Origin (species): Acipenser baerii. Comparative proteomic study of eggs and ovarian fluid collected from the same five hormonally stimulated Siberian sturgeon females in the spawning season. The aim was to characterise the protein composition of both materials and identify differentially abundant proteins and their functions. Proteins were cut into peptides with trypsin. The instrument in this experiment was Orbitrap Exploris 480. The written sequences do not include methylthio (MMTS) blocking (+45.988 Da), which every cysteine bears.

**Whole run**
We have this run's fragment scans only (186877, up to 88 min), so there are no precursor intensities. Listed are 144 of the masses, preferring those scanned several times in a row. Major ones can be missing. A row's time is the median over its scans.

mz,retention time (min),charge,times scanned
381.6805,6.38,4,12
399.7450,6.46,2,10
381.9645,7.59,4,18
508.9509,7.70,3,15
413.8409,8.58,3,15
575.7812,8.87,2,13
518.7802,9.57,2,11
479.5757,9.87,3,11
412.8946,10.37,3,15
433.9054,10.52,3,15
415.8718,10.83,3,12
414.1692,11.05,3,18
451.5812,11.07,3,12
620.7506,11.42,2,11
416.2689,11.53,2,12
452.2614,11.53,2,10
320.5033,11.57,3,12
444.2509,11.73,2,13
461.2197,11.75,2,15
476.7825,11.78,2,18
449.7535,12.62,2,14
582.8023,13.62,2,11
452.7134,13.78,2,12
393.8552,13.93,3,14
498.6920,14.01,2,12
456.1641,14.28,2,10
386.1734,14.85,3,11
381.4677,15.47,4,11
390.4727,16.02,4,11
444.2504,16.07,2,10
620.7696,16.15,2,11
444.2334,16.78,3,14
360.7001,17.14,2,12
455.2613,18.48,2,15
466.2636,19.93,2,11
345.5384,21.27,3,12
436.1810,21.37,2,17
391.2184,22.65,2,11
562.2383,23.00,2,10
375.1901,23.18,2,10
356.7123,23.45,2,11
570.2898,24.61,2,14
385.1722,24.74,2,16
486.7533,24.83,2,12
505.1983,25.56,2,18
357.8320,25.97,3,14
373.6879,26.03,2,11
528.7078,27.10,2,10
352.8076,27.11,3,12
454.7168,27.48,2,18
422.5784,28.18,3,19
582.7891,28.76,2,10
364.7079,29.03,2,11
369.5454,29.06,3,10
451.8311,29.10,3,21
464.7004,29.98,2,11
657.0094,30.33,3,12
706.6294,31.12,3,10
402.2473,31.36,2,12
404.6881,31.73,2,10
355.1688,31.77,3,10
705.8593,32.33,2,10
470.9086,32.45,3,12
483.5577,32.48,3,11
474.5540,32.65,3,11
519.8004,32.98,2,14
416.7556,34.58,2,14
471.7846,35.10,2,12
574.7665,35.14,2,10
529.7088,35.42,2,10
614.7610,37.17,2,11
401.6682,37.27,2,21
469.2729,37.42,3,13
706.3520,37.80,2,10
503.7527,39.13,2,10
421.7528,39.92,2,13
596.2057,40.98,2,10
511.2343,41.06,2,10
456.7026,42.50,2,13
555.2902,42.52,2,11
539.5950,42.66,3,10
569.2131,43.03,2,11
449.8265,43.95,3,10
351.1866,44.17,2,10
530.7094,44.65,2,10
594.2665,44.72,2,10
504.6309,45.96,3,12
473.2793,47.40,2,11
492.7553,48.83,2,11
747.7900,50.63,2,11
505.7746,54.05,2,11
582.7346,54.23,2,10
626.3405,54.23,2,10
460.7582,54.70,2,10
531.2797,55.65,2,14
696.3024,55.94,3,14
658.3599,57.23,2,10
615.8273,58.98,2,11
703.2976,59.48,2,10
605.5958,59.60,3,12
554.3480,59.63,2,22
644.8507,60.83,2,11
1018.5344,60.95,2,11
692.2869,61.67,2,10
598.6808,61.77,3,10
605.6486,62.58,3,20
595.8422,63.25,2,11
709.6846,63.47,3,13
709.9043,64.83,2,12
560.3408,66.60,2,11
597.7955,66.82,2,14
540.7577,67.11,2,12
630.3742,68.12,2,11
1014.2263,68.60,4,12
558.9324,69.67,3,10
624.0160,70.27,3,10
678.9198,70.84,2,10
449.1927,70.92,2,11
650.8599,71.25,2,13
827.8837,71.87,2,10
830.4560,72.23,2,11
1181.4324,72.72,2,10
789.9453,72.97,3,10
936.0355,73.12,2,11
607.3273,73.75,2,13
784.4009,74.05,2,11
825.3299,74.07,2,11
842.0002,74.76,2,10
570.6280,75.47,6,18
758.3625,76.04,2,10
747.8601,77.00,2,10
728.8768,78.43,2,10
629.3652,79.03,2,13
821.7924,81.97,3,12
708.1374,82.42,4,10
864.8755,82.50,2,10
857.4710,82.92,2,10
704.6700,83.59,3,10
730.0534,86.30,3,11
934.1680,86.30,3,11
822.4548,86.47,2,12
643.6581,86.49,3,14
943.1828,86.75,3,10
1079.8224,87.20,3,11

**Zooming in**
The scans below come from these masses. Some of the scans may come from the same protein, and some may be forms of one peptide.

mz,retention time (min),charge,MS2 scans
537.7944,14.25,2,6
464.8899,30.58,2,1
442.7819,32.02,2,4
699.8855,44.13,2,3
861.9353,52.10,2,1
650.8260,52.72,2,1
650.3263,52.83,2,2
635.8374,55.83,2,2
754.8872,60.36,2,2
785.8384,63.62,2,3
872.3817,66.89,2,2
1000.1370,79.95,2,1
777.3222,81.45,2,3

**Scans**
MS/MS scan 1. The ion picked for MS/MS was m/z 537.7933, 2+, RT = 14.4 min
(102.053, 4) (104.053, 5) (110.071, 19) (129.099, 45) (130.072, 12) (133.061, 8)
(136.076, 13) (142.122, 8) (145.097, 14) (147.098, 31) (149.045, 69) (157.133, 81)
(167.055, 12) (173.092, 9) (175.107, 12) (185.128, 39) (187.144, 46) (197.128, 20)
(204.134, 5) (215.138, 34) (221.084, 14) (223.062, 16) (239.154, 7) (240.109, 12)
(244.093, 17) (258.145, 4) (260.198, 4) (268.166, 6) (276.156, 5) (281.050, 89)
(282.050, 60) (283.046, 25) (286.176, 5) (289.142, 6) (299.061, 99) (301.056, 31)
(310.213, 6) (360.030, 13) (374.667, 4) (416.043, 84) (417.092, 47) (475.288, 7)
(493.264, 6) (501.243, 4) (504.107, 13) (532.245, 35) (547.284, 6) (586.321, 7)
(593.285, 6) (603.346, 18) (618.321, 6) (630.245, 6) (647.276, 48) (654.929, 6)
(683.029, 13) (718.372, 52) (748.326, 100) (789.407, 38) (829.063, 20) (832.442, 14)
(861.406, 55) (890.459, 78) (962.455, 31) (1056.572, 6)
Proposed sequence: ALTADQQSLK (prob. 0.99)
From: Cytochrome c oxidase subunit 4 (AOXY_G26361, A0AAD8FY79, Acipenser oxyrinchus)
Matched peaks: a2 157.133; y8 890.459; y6 718.372; b2 185.128; y7 789.407; y5 603.346; y4 475.288; y5-NH3 586.321; b3-H2O 268.166; b3 286.176; y2 260.198

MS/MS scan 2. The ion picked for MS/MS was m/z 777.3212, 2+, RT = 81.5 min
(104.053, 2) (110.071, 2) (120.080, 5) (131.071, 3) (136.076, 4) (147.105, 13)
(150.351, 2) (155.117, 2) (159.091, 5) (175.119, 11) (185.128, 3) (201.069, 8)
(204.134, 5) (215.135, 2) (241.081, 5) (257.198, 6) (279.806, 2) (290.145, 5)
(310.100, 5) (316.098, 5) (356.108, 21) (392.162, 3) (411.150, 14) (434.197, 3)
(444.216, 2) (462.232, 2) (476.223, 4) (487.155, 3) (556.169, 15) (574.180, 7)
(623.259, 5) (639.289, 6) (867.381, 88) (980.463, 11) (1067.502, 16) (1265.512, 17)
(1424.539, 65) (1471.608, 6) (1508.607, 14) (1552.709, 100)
Proposed sequence: (pyro)-QEDMSLPMYWDR (prob. 0.99)
From: Cytochrome c oxidase subunit 4 (AOXY_G26361, A0AAD8FY79, Acipenser oxyrinchus)
Matched peaks: y6 867.381; b3 356.108; y8 1067.502; b5-H2O 556.169; y7 980.463; y1 175.119; b5 574.180; y4 639.289; imm(W) 159.091; b2 241.081; y2 290.145; imm(Y) 136.076; y3 476.223; b4 487.155; y6++ 434.197; int(PMY) 392.162; imm(M) 104.053

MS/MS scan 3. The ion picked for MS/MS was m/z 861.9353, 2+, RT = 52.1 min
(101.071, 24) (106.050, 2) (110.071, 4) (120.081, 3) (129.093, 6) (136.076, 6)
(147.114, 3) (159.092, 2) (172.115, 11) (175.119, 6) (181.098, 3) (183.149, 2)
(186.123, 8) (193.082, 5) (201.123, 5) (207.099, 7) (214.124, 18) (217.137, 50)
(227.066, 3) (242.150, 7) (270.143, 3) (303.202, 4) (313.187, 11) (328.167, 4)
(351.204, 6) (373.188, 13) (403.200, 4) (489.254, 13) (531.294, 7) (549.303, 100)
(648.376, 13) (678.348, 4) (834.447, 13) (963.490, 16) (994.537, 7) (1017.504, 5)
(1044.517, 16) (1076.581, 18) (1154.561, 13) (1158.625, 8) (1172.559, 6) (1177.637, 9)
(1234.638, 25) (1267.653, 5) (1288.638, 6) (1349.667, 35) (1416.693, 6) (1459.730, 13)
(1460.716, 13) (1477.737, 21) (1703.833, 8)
Proposed sequence: MIQDGTIERPFQLSS picked at isotope +1 (prob. 0.99)
From: NADH dehydrogenase [ubiquinone] 1 beta subcomplex subunit 4 (Ndufb4, A0AAD8DEJ3, Acipenser oxyrinchus)
Matched peaks: a2 217.137; y12 1349.667; y11 1234.638; imm(Q) 101.071; y13 1477.737; y9 1076.581; y8 963.490; b9 1044.517; b3 373.188; y13-NH3 1460.716; y7 834.447; y13-H2O 1459.730; y10 1177.637; int(IQ) 242.150; b12 1416.693; b11 1288.638; y2 193.082; int(LS) 201.123; y6 678.348; imm(F) 120.081; y1 106.050

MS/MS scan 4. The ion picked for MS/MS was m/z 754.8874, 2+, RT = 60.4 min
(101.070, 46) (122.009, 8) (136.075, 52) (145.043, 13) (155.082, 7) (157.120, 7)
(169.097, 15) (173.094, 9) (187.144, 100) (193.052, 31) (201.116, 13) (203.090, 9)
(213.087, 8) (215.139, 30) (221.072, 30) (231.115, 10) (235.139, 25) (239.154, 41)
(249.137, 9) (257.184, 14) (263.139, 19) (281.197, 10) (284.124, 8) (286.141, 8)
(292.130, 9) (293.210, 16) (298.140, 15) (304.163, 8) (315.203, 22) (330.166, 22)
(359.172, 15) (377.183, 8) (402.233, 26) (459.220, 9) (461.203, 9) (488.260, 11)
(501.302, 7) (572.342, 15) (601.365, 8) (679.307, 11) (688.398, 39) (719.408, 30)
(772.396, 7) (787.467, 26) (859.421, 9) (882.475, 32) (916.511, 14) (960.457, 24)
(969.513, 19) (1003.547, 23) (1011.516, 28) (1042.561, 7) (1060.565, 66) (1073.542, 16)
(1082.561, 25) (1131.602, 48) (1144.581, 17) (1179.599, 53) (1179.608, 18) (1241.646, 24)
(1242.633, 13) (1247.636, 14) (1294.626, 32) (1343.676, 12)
Proposed sequence: TLDPAEYFAVSPAK (prob. 0.99)
From: NADH dehydrogenase [ubiquinone] 1 beta subcomplex subunit 4 (Ndufb4, A0AAD8DEJ3, Acipenser oxyrinchus)
Matched peaks: a2 187.144; imm(Y) 136.075; y8 882.475; y12 1294.626; y7 719.408; b2 215.139; y9 1011.516; y4 402.233; y10 1082.561; b3 330.166; y3 315.203; y11 1179.608; y6 572.342; int(PAE) 298.140; int(PAEYFA) 679.307; int(PAEY) 461.203; int(DPA) 284.124; y5 501.302

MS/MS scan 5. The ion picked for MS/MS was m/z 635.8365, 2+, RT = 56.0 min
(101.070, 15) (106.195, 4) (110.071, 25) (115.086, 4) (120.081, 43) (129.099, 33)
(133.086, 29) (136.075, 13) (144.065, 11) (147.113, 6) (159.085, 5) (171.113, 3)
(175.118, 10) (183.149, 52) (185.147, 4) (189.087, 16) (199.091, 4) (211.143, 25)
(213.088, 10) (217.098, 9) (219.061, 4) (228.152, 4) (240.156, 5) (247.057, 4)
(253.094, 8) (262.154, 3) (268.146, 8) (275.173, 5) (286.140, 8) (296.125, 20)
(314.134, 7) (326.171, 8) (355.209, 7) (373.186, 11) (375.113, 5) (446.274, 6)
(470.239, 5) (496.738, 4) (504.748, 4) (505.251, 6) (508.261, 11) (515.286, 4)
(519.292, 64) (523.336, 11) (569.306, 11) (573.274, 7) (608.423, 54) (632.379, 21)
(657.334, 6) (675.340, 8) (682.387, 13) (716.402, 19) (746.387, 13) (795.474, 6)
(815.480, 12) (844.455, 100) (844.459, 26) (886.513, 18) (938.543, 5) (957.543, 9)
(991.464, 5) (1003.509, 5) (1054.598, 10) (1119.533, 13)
Proposed sequence: DTPLPDIPFQK (prob. 0.99)
From: Cytochrome c oxidase subunit 4 (AOXY_G26361, A0AAD8FY79, Acipenser oxyrinchus)
Matched peaks: y7 844.455; y4 519.292; imm(F) 120.081; y5 632.379; b3-H2O 296.125; a2 189.087; imm(Q) 101.070; int(PFQ) 373.186; y9 1054.598; y8 957.543; a3 286.140; int(LPD) 326.171; b3 314.134; y1 147.113; y2 275.173

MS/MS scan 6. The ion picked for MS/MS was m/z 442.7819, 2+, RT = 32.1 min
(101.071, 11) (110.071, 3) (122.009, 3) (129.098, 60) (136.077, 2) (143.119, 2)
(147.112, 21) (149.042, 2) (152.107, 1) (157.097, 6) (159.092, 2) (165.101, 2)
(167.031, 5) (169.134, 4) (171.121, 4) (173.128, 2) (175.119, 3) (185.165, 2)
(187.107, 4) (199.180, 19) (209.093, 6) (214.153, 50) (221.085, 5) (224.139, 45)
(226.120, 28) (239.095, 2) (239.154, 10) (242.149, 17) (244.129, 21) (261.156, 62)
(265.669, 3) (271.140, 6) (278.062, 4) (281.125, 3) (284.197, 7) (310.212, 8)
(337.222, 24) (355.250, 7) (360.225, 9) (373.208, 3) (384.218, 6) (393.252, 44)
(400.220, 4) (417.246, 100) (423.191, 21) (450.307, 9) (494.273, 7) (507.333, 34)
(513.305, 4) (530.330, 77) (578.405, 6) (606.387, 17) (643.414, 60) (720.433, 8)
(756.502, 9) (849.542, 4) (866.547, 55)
Proposed sequence: QLIIGVNK (prob. 0.99)
From: Elongation factor 1-alpha (EEF1A1, A0AAD8CLU0, Acipenser oxyrinchus)
Matched peaks: y4 417.246; y5 530.330; y2 261.156; y6 643.414; a2 214.153; b2-H2O 224.139; b5-H2O 507.333; b3-H2O 337.222; y2-NH3 244.129; y1 147.112; b2 242.149; a1 101.071; y3 360.225; y7 756.502; b4-H2O 450.307; int(IIG) 284.197; int(GVN) 271.140; int(GV) 157.097; y5-NH3 513.305; y4-NH3 400.220; y5++ 265.669

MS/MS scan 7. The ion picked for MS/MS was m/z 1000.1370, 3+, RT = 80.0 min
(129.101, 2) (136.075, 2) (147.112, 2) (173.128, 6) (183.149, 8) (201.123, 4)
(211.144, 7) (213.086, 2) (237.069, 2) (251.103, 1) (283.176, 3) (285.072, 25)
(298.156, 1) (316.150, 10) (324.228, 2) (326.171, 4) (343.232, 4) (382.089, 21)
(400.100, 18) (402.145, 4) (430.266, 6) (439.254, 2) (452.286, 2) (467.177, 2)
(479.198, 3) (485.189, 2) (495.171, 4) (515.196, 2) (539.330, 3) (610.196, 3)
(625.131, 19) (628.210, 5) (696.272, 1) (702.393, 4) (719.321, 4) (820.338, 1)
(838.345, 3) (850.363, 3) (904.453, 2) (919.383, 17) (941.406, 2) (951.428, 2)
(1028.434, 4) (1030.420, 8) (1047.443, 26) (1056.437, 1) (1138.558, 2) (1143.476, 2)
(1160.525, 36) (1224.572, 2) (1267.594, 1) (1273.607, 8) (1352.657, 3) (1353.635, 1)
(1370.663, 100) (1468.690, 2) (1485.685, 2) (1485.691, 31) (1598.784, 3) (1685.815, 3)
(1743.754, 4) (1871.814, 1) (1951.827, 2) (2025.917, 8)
Proposed sequence: SGDAAIVDMIPGKPMCVESFSDYPPLGR (prob. 0.50) / SGDAAIVNMIPGKPMCVESFSDYPPLGR picked at isotope +1 (prob. 0.35)
Another sequence also explains some of the peaks.
From: Elongation factor 1-alpha (EEF1A1, A0AAD8CLU0, Acipenser oxyrinchus) (or a close relative), if the peptide is right
Matched peaks (first sequence): y18 2025.917; y15 1743.754; y6 702.393; y5 539.330; imm(Y) 136.075; y10 1138.558; y8 904.453; y11 1267.594

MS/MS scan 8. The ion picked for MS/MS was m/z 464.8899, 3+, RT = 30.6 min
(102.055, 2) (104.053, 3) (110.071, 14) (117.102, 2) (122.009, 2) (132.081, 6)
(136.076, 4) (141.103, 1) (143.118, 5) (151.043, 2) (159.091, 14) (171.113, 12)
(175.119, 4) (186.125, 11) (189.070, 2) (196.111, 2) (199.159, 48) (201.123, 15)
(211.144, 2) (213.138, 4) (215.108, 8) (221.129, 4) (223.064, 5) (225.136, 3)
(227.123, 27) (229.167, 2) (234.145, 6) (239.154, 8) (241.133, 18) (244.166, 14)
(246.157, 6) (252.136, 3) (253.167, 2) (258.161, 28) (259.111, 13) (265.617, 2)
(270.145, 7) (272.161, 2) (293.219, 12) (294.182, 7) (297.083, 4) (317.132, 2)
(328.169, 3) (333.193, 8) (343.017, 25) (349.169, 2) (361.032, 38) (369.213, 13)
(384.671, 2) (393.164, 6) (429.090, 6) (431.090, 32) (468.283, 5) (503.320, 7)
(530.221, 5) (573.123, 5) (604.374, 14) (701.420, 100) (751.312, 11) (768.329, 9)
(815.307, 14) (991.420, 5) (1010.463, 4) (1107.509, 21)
Proposed sequence: WVPEITHHCPK (prob. 0.99)
From: Cell division control protein 42-like (EOD39_13540, A0A444UIE1, Acipenser ruthenus)
Matched peaks: a2 258.161; y9 1107.509; imm(W) 159.091; y2 244.166; imm(H) 110.071; y6-NH3 751.312; y6 768.329; y3 393.164; y4 530.221; y8 1010.463; y6++ 384.671; y4++ 265.617; imm(E) 102.055

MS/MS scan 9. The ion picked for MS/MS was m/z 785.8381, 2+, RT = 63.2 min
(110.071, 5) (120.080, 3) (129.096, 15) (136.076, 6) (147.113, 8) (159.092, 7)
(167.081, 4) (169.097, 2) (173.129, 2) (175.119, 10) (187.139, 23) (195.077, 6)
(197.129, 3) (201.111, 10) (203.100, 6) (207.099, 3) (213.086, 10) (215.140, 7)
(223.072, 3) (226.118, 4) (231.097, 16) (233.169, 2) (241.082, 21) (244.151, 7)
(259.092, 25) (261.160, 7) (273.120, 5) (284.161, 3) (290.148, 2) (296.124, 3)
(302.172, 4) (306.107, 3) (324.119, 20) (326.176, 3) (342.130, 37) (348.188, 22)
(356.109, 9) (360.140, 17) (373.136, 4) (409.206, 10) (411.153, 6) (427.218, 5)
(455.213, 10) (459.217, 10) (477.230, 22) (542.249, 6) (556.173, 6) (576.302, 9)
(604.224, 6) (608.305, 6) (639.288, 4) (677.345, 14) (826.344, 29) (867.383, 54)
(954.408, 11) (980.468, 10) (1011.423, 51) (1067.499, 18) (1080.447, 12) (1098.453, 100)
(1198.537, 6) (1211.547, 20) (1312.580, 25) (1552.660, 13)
Compared with scan 2, the neutral mass is about 17.03 Da heavier. Recurring here: that scan's y1, y2, y4, y6, y7 and y8. Shifted by that mass: that scan's b3 to 373.136.
Proposed sequence: QEDMSLPMYWDR (prob. 0.99)
From: Cytochrome c oxidase subunit 4 (AOXY_G26361, A0AAD8FY79, Acipenser oxyrinchus)
Matched peaks: y6 867.383; b2-NH3 241.082; y8 1067.499; y1 175.119; y7 980.468; b3-NH3 356.109; imm(W) 159.092; y9 1198.537; imm(Y) 136.076; y2-NH3 273.120; y4 639.288; b3 373.136; y2 290.148

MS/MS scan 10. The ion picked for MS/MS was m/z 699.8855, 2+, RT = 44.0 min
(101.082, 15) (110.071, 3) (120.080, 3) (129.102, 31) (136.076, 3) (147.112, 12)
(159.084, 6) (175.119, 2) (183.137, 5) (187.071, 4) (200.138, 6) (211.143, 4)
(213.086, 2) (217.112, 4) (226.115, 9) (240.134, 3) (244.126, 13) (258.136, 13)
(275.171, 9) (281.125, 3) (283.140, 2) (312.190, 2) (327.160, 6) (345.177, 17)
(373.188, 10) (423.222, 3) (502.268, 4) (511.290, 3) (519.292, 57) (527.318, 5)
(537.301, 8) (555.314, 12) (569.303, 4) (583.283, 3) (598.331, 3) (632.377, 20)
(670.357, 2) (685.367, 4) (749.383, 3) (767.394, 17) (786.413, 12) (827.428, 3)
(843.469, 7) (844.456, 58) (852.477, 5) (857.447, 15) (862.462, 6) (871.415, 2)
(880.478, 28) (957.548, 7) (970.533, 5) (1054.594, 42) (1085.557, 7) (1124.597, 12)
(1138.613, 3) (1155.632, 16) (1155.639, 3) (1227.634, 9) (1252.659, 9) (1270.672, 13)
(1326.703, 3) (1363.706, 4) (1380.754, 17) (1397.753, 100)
Relative to scan 5, the neutral mass is about 128.10 Da heavier. Recurring here: that scan's y1, y2, y4, y5, y7, y8 and y9.
Proposed sequence: KDTPLPDIPFQK (prob. 0.99)
From: Cytochrome c oxidase subunit 4 (AOXY_G26361, A0AAD8FY79, Acipenser oxyrinchus)
Matched peaks: y7 844.456; y4 519.292; y9 1054.594; y1-H2O 129.102; b8 880.478; y5 632.377; b3 345.177; b7 767.394; y11 1270.672; b5 555.314; y1 147.112; b10 1124.597; int(PFQ) 373.188; b11 1252.659; y2 275.171; b5-H2O 537.301; y8 957.548; b8-H2O 862.462; a5 527.318; a8 852.477; int(PL) 211.143; y4-NH3 502.268; int(PLPD) 423.222; imm(F) 120.080; y10 1155.639; y10-NH3 1138.613; y7-NH3 827.428; b7-H2O 749.383; int(TPL) 312.190; int(PD) 213.086

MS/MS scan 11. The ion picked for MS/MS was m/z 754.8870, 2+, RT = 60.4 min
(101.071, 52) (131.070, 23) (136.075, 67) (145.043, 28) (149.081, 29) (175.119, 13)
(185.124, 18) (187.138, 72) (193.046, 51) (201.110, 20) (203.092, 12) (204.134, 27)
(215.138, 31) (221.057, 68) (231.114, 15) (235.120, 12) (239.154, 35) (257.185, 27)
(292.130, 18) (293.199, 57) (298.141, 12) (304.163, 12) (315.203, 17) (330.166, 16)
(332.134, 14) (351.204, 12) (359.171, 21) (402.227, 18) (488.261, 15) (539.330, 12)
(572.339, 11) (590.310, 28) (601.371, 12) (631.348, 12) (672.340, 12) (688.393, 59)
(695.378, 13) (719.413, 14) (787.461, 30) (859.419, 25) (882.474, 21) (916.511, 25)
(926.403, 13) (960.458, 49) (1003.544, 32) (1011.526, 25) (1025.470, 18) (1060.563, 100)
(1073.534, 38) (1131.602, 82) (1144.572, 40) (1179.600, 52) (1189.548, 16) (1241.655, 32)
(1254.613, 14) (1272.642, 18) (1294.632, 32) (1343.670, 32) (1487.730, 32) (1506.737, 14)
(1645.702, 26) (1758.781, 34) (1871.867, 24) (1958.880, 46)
The same precursor as scan 4 and at about the same time. Recurring here: that scan's y3, y4, y6, y7, y8, y9, y11 and y12.
Proposed sequence: TLDPAEYFAVSPAK (prob. 0.99)
From: NADH dehydrogenase [ubiquinone] 1 beta subcomplex subunit 4 (Ndufb4, A0AAD8DEJ3, Acipenser oxyrinchus)
Matched peaks: imm(Y) 136.075; y11 1179.600; y12 1294.632; b2 215.138; y11++ 590.310; y9 1011.526; y8 882.474; y4 402.227; y3 315.203; b3 330.166; y7 719.413; y7-H2O++ 351.204; y6 572.339

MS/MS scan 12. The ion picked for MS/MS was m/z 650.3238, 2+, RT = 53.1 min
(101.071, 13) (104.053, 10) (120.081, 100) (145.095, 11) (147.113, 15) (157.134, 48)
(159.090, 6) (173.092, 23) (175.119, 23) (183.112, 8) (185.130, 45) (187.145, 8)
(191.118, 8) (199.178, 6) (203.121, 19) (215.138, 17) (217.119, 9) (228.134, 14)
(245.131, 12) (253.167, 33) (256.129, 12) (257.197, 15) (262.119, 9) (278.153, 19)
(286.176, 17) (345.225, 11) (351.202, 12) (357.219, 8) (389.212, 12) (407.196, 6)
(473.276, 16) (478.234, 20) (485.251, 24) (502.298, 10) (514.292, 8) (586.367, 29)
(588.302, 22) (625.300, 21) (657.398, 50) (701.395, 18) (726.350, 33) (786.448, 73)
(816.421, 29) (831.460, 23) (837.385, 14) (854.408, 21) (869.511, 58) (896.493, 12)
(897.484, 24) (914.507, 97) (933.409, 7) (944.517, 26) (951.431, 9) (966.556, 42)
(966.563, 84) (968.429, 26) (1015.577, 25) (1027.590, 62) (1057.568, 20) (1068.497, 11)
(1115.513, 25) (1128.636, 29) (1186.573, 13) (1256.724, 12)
Proposed sequence: LAFNQTFAEMK (prob. 0.99)
From: Cytochrome c oxidase subunit 4 (AOXY_G26361, A0AAD8FY79, Acipenser oxyrinchus)
Matched peaks: imm(F) 120.081; a2 157.134; b2 185.130; y6 726.350; y9 1115.513; y7 854.408; y5 625.300; y4 478.234; y2 278.153; y1 147.113; y7-NH3 837.385; imm(Q) 101.071; y10 1186.573; imm(M) 104.053; y8-NH3 951.431; y3 407.196
Likely also present: TAIAIDTIINQK (2+, m/z 650.88): b2 173.092; b3 286.176; y3 389.212; y4 502.298; y7 831.460; y9 1015.577

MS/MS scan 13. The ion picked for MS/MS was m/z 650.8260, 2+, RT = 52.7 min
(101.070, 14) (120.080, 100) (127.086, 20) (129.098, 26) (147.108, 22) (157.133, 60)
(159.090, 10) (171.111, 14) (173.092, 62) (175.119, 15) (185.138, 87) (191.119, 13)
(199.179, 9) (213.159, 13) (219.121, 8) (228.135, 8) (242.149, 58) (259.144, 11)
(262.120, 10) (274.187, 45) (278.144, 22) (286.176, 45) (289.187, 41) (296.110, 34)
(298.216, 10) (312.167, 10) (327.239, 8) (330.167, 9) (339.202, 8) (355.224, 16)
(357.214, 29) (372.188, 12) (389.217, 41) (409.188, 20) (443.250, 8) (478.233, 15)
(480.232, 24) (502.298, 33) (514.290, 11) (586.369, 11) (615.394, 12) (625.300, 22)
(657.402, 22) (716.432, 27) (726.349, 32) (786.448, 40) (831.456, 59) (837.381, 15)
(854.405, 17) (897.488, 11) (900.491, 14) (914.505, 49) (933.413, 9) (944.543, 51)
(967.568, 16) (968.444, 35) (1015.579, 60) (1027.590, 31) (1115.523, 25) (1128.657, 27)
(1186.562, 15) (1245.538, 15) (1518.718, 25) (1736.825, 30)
Proposed sequence: LAFNQTFAEMK picked at isotope +1 (prob. 0.98)
From: Cytochrome c oxidase subunit 4 (AOXY_G26361, A0AAD8FY79, Acipenser oxyrinchus)
Matched peaks: imm(F) 120.080; a2 157.133; y8 968.444; y6 726.349; y9 1115.523; y5 625.300; y7 854.405; y7-NH3 837.381; y4 478.233; y10 1186.562; imm(Q) 101.070

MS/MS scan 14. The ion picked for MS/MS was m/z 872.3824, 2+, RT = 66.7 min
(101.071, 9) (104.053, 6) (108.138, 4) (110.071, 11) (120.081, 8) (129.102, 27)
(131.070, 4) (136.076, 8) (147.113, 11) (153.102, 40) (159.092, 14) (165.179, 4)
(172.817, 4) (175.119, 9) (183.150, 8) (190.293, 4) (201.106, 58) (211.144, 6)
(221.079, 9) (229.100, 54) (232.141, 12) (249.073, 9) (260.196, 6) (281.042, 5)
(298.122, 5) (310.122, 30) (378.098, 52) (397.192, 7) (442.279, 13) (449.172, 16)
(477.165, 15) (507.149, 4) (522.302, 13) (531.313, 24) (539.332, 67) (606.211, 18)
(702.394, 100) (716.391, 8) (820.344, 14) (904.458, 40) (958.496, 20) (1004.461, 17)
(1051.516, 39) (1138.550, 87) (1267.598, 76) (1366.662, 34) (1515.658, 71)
Proposed sequence: PMCVESFSDYPPLGR (prob. 0.99)
From: Elongation factor 1-alpha (EEF1A1, A0AAD8CLU0, Acipenser oxyrinchus)
Matched peaks: y6 702.394; y10 1138.550; y11 1267.598; y13 1515.658; y5 539.332; a2 201.106; b2 229.100; b3 378.098; y8 904.458; y9 1051.516; y12 1366.662; b5 606.211; a4 449.172; b4 477.165; y5-NH3 522.302; y4 442.279; y2 232.141; int(CV-CO) 221.079; y1 175.119; int(CV) 249.073; int(PL-CO) 183.150; imm(F) 120.081; imm(Y) 136.076; int(PL) 211.144; imm(M) 104.053

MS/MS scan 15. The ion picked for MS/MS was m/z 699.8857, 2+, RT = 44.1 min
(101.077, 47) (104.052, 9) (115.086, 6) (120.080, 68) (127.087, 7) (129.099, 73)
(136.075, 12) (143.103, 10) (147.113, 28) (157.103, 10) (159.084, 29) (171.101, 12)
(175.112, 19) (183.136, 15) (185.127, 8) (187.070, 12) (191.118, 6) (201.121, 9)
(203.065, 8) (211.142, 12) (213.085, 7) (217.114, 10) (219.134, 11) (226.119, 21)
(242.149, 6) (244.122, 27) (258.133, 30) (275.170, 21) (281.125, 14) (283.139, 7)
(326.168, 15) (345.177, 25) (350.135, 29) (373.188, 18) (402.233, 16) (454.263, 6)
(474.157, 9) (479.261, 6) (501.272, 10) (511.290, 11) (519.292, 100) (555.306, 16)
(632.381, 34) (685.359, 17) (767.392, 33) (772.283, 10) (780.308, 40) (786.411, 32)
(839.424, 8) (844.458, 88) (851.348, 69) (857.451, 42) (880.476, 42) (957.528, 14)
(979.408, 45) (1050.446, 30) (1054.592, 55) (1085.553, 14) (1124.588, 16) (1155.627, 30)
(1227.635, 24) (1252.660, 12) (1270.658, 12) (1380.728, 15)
The same precursor as scan 10 and at about the same time. Recurring here: that scan's y2, y4, y5, y7, y8, y9, y10 and y11.
Proposed sequence: KDTPLPDIPFQK (prob. 0.99)
From: Cytochrome c oxidase subunit 4 (AOXY_G26361, A0AAD8FY79, Acipenser oxyrinchus)
Matched peaks: y4 519.292; y7 844.458; imm(F) 120.080; y9 1054.592; b8 880.476; y5 632.381; b7 767.392; y10 1155.627; y1 147.113; b3 345.177; y2 275.170; b2-H2O 226.119; int(PFQ) 373.188; b10 1124.588; b5 555.306; int(LPD) 326.168; y8 957.528; int(PL) 211.142; y11 1270.658; b11 1252.660; int(PD) 213.085

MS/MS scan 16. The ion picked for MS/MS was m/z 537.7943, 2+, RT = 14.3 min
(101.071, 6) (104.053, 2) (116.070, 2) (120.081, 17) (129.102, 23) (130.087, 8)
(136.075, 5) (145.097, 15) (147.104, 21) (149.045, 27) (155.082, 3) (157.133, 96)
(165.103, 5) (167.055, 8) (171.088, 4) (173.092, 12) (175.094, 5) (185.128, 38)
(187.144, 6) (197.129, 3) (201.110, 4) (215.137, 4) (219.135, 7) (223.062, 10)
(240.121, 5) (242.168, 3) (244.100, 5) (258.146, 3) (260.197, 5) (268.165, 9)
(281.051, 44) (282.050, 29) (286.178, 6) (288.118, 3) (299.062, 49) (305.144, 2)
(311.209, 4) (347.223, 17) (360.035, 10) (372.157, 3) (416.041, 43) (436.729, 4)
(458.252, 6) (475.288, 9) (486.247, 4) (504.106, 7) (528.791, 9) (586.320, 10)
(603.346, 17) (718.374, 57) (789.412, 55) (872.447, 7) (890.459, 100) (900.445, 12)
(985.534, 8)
The same precursor as scan 1 and at about the same time. The peaks in common include that scan's b2, b3, y2, y4, y5, y6, y7 and y8.
Proposed sequence: ALTADQQSLK (prob. 0.99)
From: Cytochrome c oxidase subunit 4 (AOXY_G26361, A0AAD8FY79, Acipenser oxyrinchus)
Matched peaks: y8 890.459; a2 157.133; y6 718.374; y7 789.412; b2 185.128; y1-H2O 129.102; y5 603.346; int(TA-CO) 145.097; int(TA) 173.092; y5-NH3 586.320; b3-H2O 268.165; prec-H2O++ 528.791; y4 475.288; y1-NH3 130.087; y9-H2O 985.534; y8-H2O 872.447; b3 286.178; imm(Q) 101.071; y2 260.197; y8-H2O++ 436.729; int(TA-H2O) 155.082; int(TAD) 288.118

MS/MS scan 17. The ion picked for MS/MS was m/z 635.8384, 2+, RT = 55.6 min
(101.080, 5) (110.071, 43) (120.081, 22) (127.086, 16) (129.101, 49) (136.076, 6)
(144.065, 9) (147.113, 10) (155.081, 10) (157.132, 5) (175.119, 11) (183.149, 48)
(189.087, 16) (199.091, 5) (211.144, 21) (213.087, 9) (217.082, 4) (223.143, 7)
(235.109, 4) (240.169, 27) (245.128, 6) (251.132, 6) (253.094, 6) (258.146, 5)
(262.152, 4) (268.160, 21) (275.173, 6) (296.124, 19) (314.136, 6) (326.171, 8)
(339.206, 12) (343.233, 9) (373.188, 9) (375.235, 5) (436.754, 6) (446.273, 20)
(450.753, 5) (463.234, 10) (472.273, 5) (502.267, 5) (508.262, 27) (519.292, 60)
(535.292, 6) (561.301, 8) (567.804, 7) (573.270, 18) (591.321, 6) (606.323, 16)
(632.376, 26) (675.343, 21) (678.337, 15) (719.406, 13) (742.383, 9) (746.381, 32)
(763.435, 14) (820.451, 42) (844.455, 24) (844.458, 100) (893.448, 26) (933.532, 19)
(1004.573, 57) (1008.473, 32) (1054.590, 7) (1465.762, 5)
Same precursor as scan 5 and at about the same time. The peaks in common include scan 5's b3, y1, y2, y4, y5, y7 and y9.
Proposed sequence: DTPLPDIPFQK (prob. 0.99)
From: Cytochrome c oxidase subunit 4 (AOXY_G26361, A0AAD8FY79, Acipenser oxyrinchus)
Matched peaks: y4 519.292; y1-H2O 129.101; y5 632.376; y7 844.455; imm(F) 120.081; b3-H2O 296.124; a2 189.087; y1 147.113; y9 1054.590; b3 314.136; y2 275.173; y4-NH3 502.267; y2-NH3 258.146; b2 217.082

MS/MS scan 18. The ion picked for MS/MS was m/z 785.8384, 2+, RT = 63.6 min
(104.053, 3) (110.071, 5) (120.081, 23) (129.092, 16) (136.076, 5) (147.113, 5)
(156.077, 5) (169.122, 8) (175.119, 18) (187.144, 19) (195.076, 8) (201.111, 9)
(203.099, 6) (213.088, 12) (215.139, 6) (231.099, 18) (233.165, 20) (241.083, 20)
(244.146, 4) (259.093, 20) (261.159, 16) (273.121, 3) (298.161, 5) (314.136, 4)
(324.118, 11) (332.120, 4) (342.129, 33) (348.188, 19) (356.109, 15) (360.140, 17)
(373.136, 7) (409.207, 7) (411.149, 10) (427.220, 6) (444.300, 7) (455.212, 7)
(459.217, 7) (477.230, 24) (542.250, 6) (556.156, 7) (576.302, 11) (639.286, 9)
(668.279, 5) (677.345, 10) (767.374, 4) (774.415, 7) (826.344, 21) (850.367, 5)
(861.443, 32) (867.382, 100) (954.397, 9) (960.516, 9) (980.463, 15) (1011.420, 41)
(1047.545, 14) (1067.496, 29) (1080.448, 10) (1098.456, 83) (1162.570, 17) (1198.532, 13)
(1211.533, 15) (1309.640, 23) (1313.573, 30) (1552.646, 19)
The same precursor as scan 9 and at about the same time. The peaks in common include that scan's b3, y1, y4, y6, y7, y8 and y9.
Proposed sequence: QEDMSLPMYWDR (prob. 0.99)
From: Cytochrome c oxidase subunit 4 (AOXY_G26361, A0AAD8FY79, Acipenser oxyrinchus)
Matched peaks: y6 867.382; y10 1313.573; y8 1067.496; b2-NH3 241.083; y1 175.119; b3-NH3 356.109; y7 980.463; y9 1198.532; y4 639.286; b3 373.136; imm(Y) 136.076; imm(M) 104.053; y2-NH3 273.121

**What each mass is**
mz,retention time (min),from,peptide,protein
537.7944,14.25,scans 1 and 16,ALTADQQSLK,Cytochrome c oxidase subunit 4 (A0AAD8FY79)
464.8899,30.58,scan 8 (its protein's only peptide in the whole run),WVPEITHHCPK,Cell division control protein 42-like (A0A444UIE1) (rests on one peptide)
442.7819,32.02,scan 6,QLIIGVNK,EEF1A1
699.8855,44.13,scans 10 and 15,KDTPLPDIPFQK,Cytochrome c oxidase subunit 4 (A0AAD8FY79)
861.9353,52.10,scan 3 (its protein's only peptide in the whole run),MIQDGTIERPFQLSS picked at isotope +1,Ndufb4 (rests on one peptide)
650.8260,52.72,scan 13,LAFNQTFAEMK picked at isotope +1,Cytochrome c oxidase subunit 4 (A0AAD8FY79)
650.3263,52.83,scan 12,LAFNQTFAEMK,Cytochrome c oxidase subunit 4 (A0AAD8FY79)
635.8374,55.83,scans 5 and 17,DTPLPDIPFQK,Cytochrome c oxidase subunit 4 (A0AAD8FY79)
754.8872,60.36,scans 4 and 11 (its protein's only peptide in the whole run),TLDPAEYFAVSPAK,Ndufb4 (rests on one peptide)
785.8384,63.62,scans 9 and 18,QEDMSLPMYWDR,Cytochrome c oxidase subunit 4 (A0AAD8FY79)
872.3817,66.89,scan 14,PMCVESFSDYPPLGR,EEF1A1
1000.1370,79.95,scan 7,SGDAAIVDMIPGKPMCVESFSDYPPLGR (uncertain),"EEF1A1 (or a close relative), if the peptide is right"
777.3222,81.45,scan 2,(pyro)-QEDMSLPMYWDR,Cytochrome c oxidase subunit 4 (A0AAD8FY79)

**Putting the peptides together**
- Scans 1, 2, 5, 9, 10, 12, 13, 15, 16, 17 and 18: 5 peptides of Cytochrome c oxidase subunit 4 (AOXY_G26361, A0AAD8FY79, Acipenser oxyrinchus). These scans cover residues 35-68 and 89-99 of its 174 residues.
- Scans 3, 4 and 11: 2 peptides of NADH dehydrogenase [ubiquinone] 1 beta subcomplex subunit 4 (Ndufb4, A0AAD8DEJ3, Acipenser oxyrinchus). These scans cover residues 15-28 and 114-128 of its 128 residues.
- Scans 6 and 14: 2 peptides of Elongation factor 1-alpha (EEF1A1, A0AAD8CLU0, Acipenser oxyrinchus). These scans cover residues 147-154 and 409-423 of its 461 residues. Scan 7 may belong here too.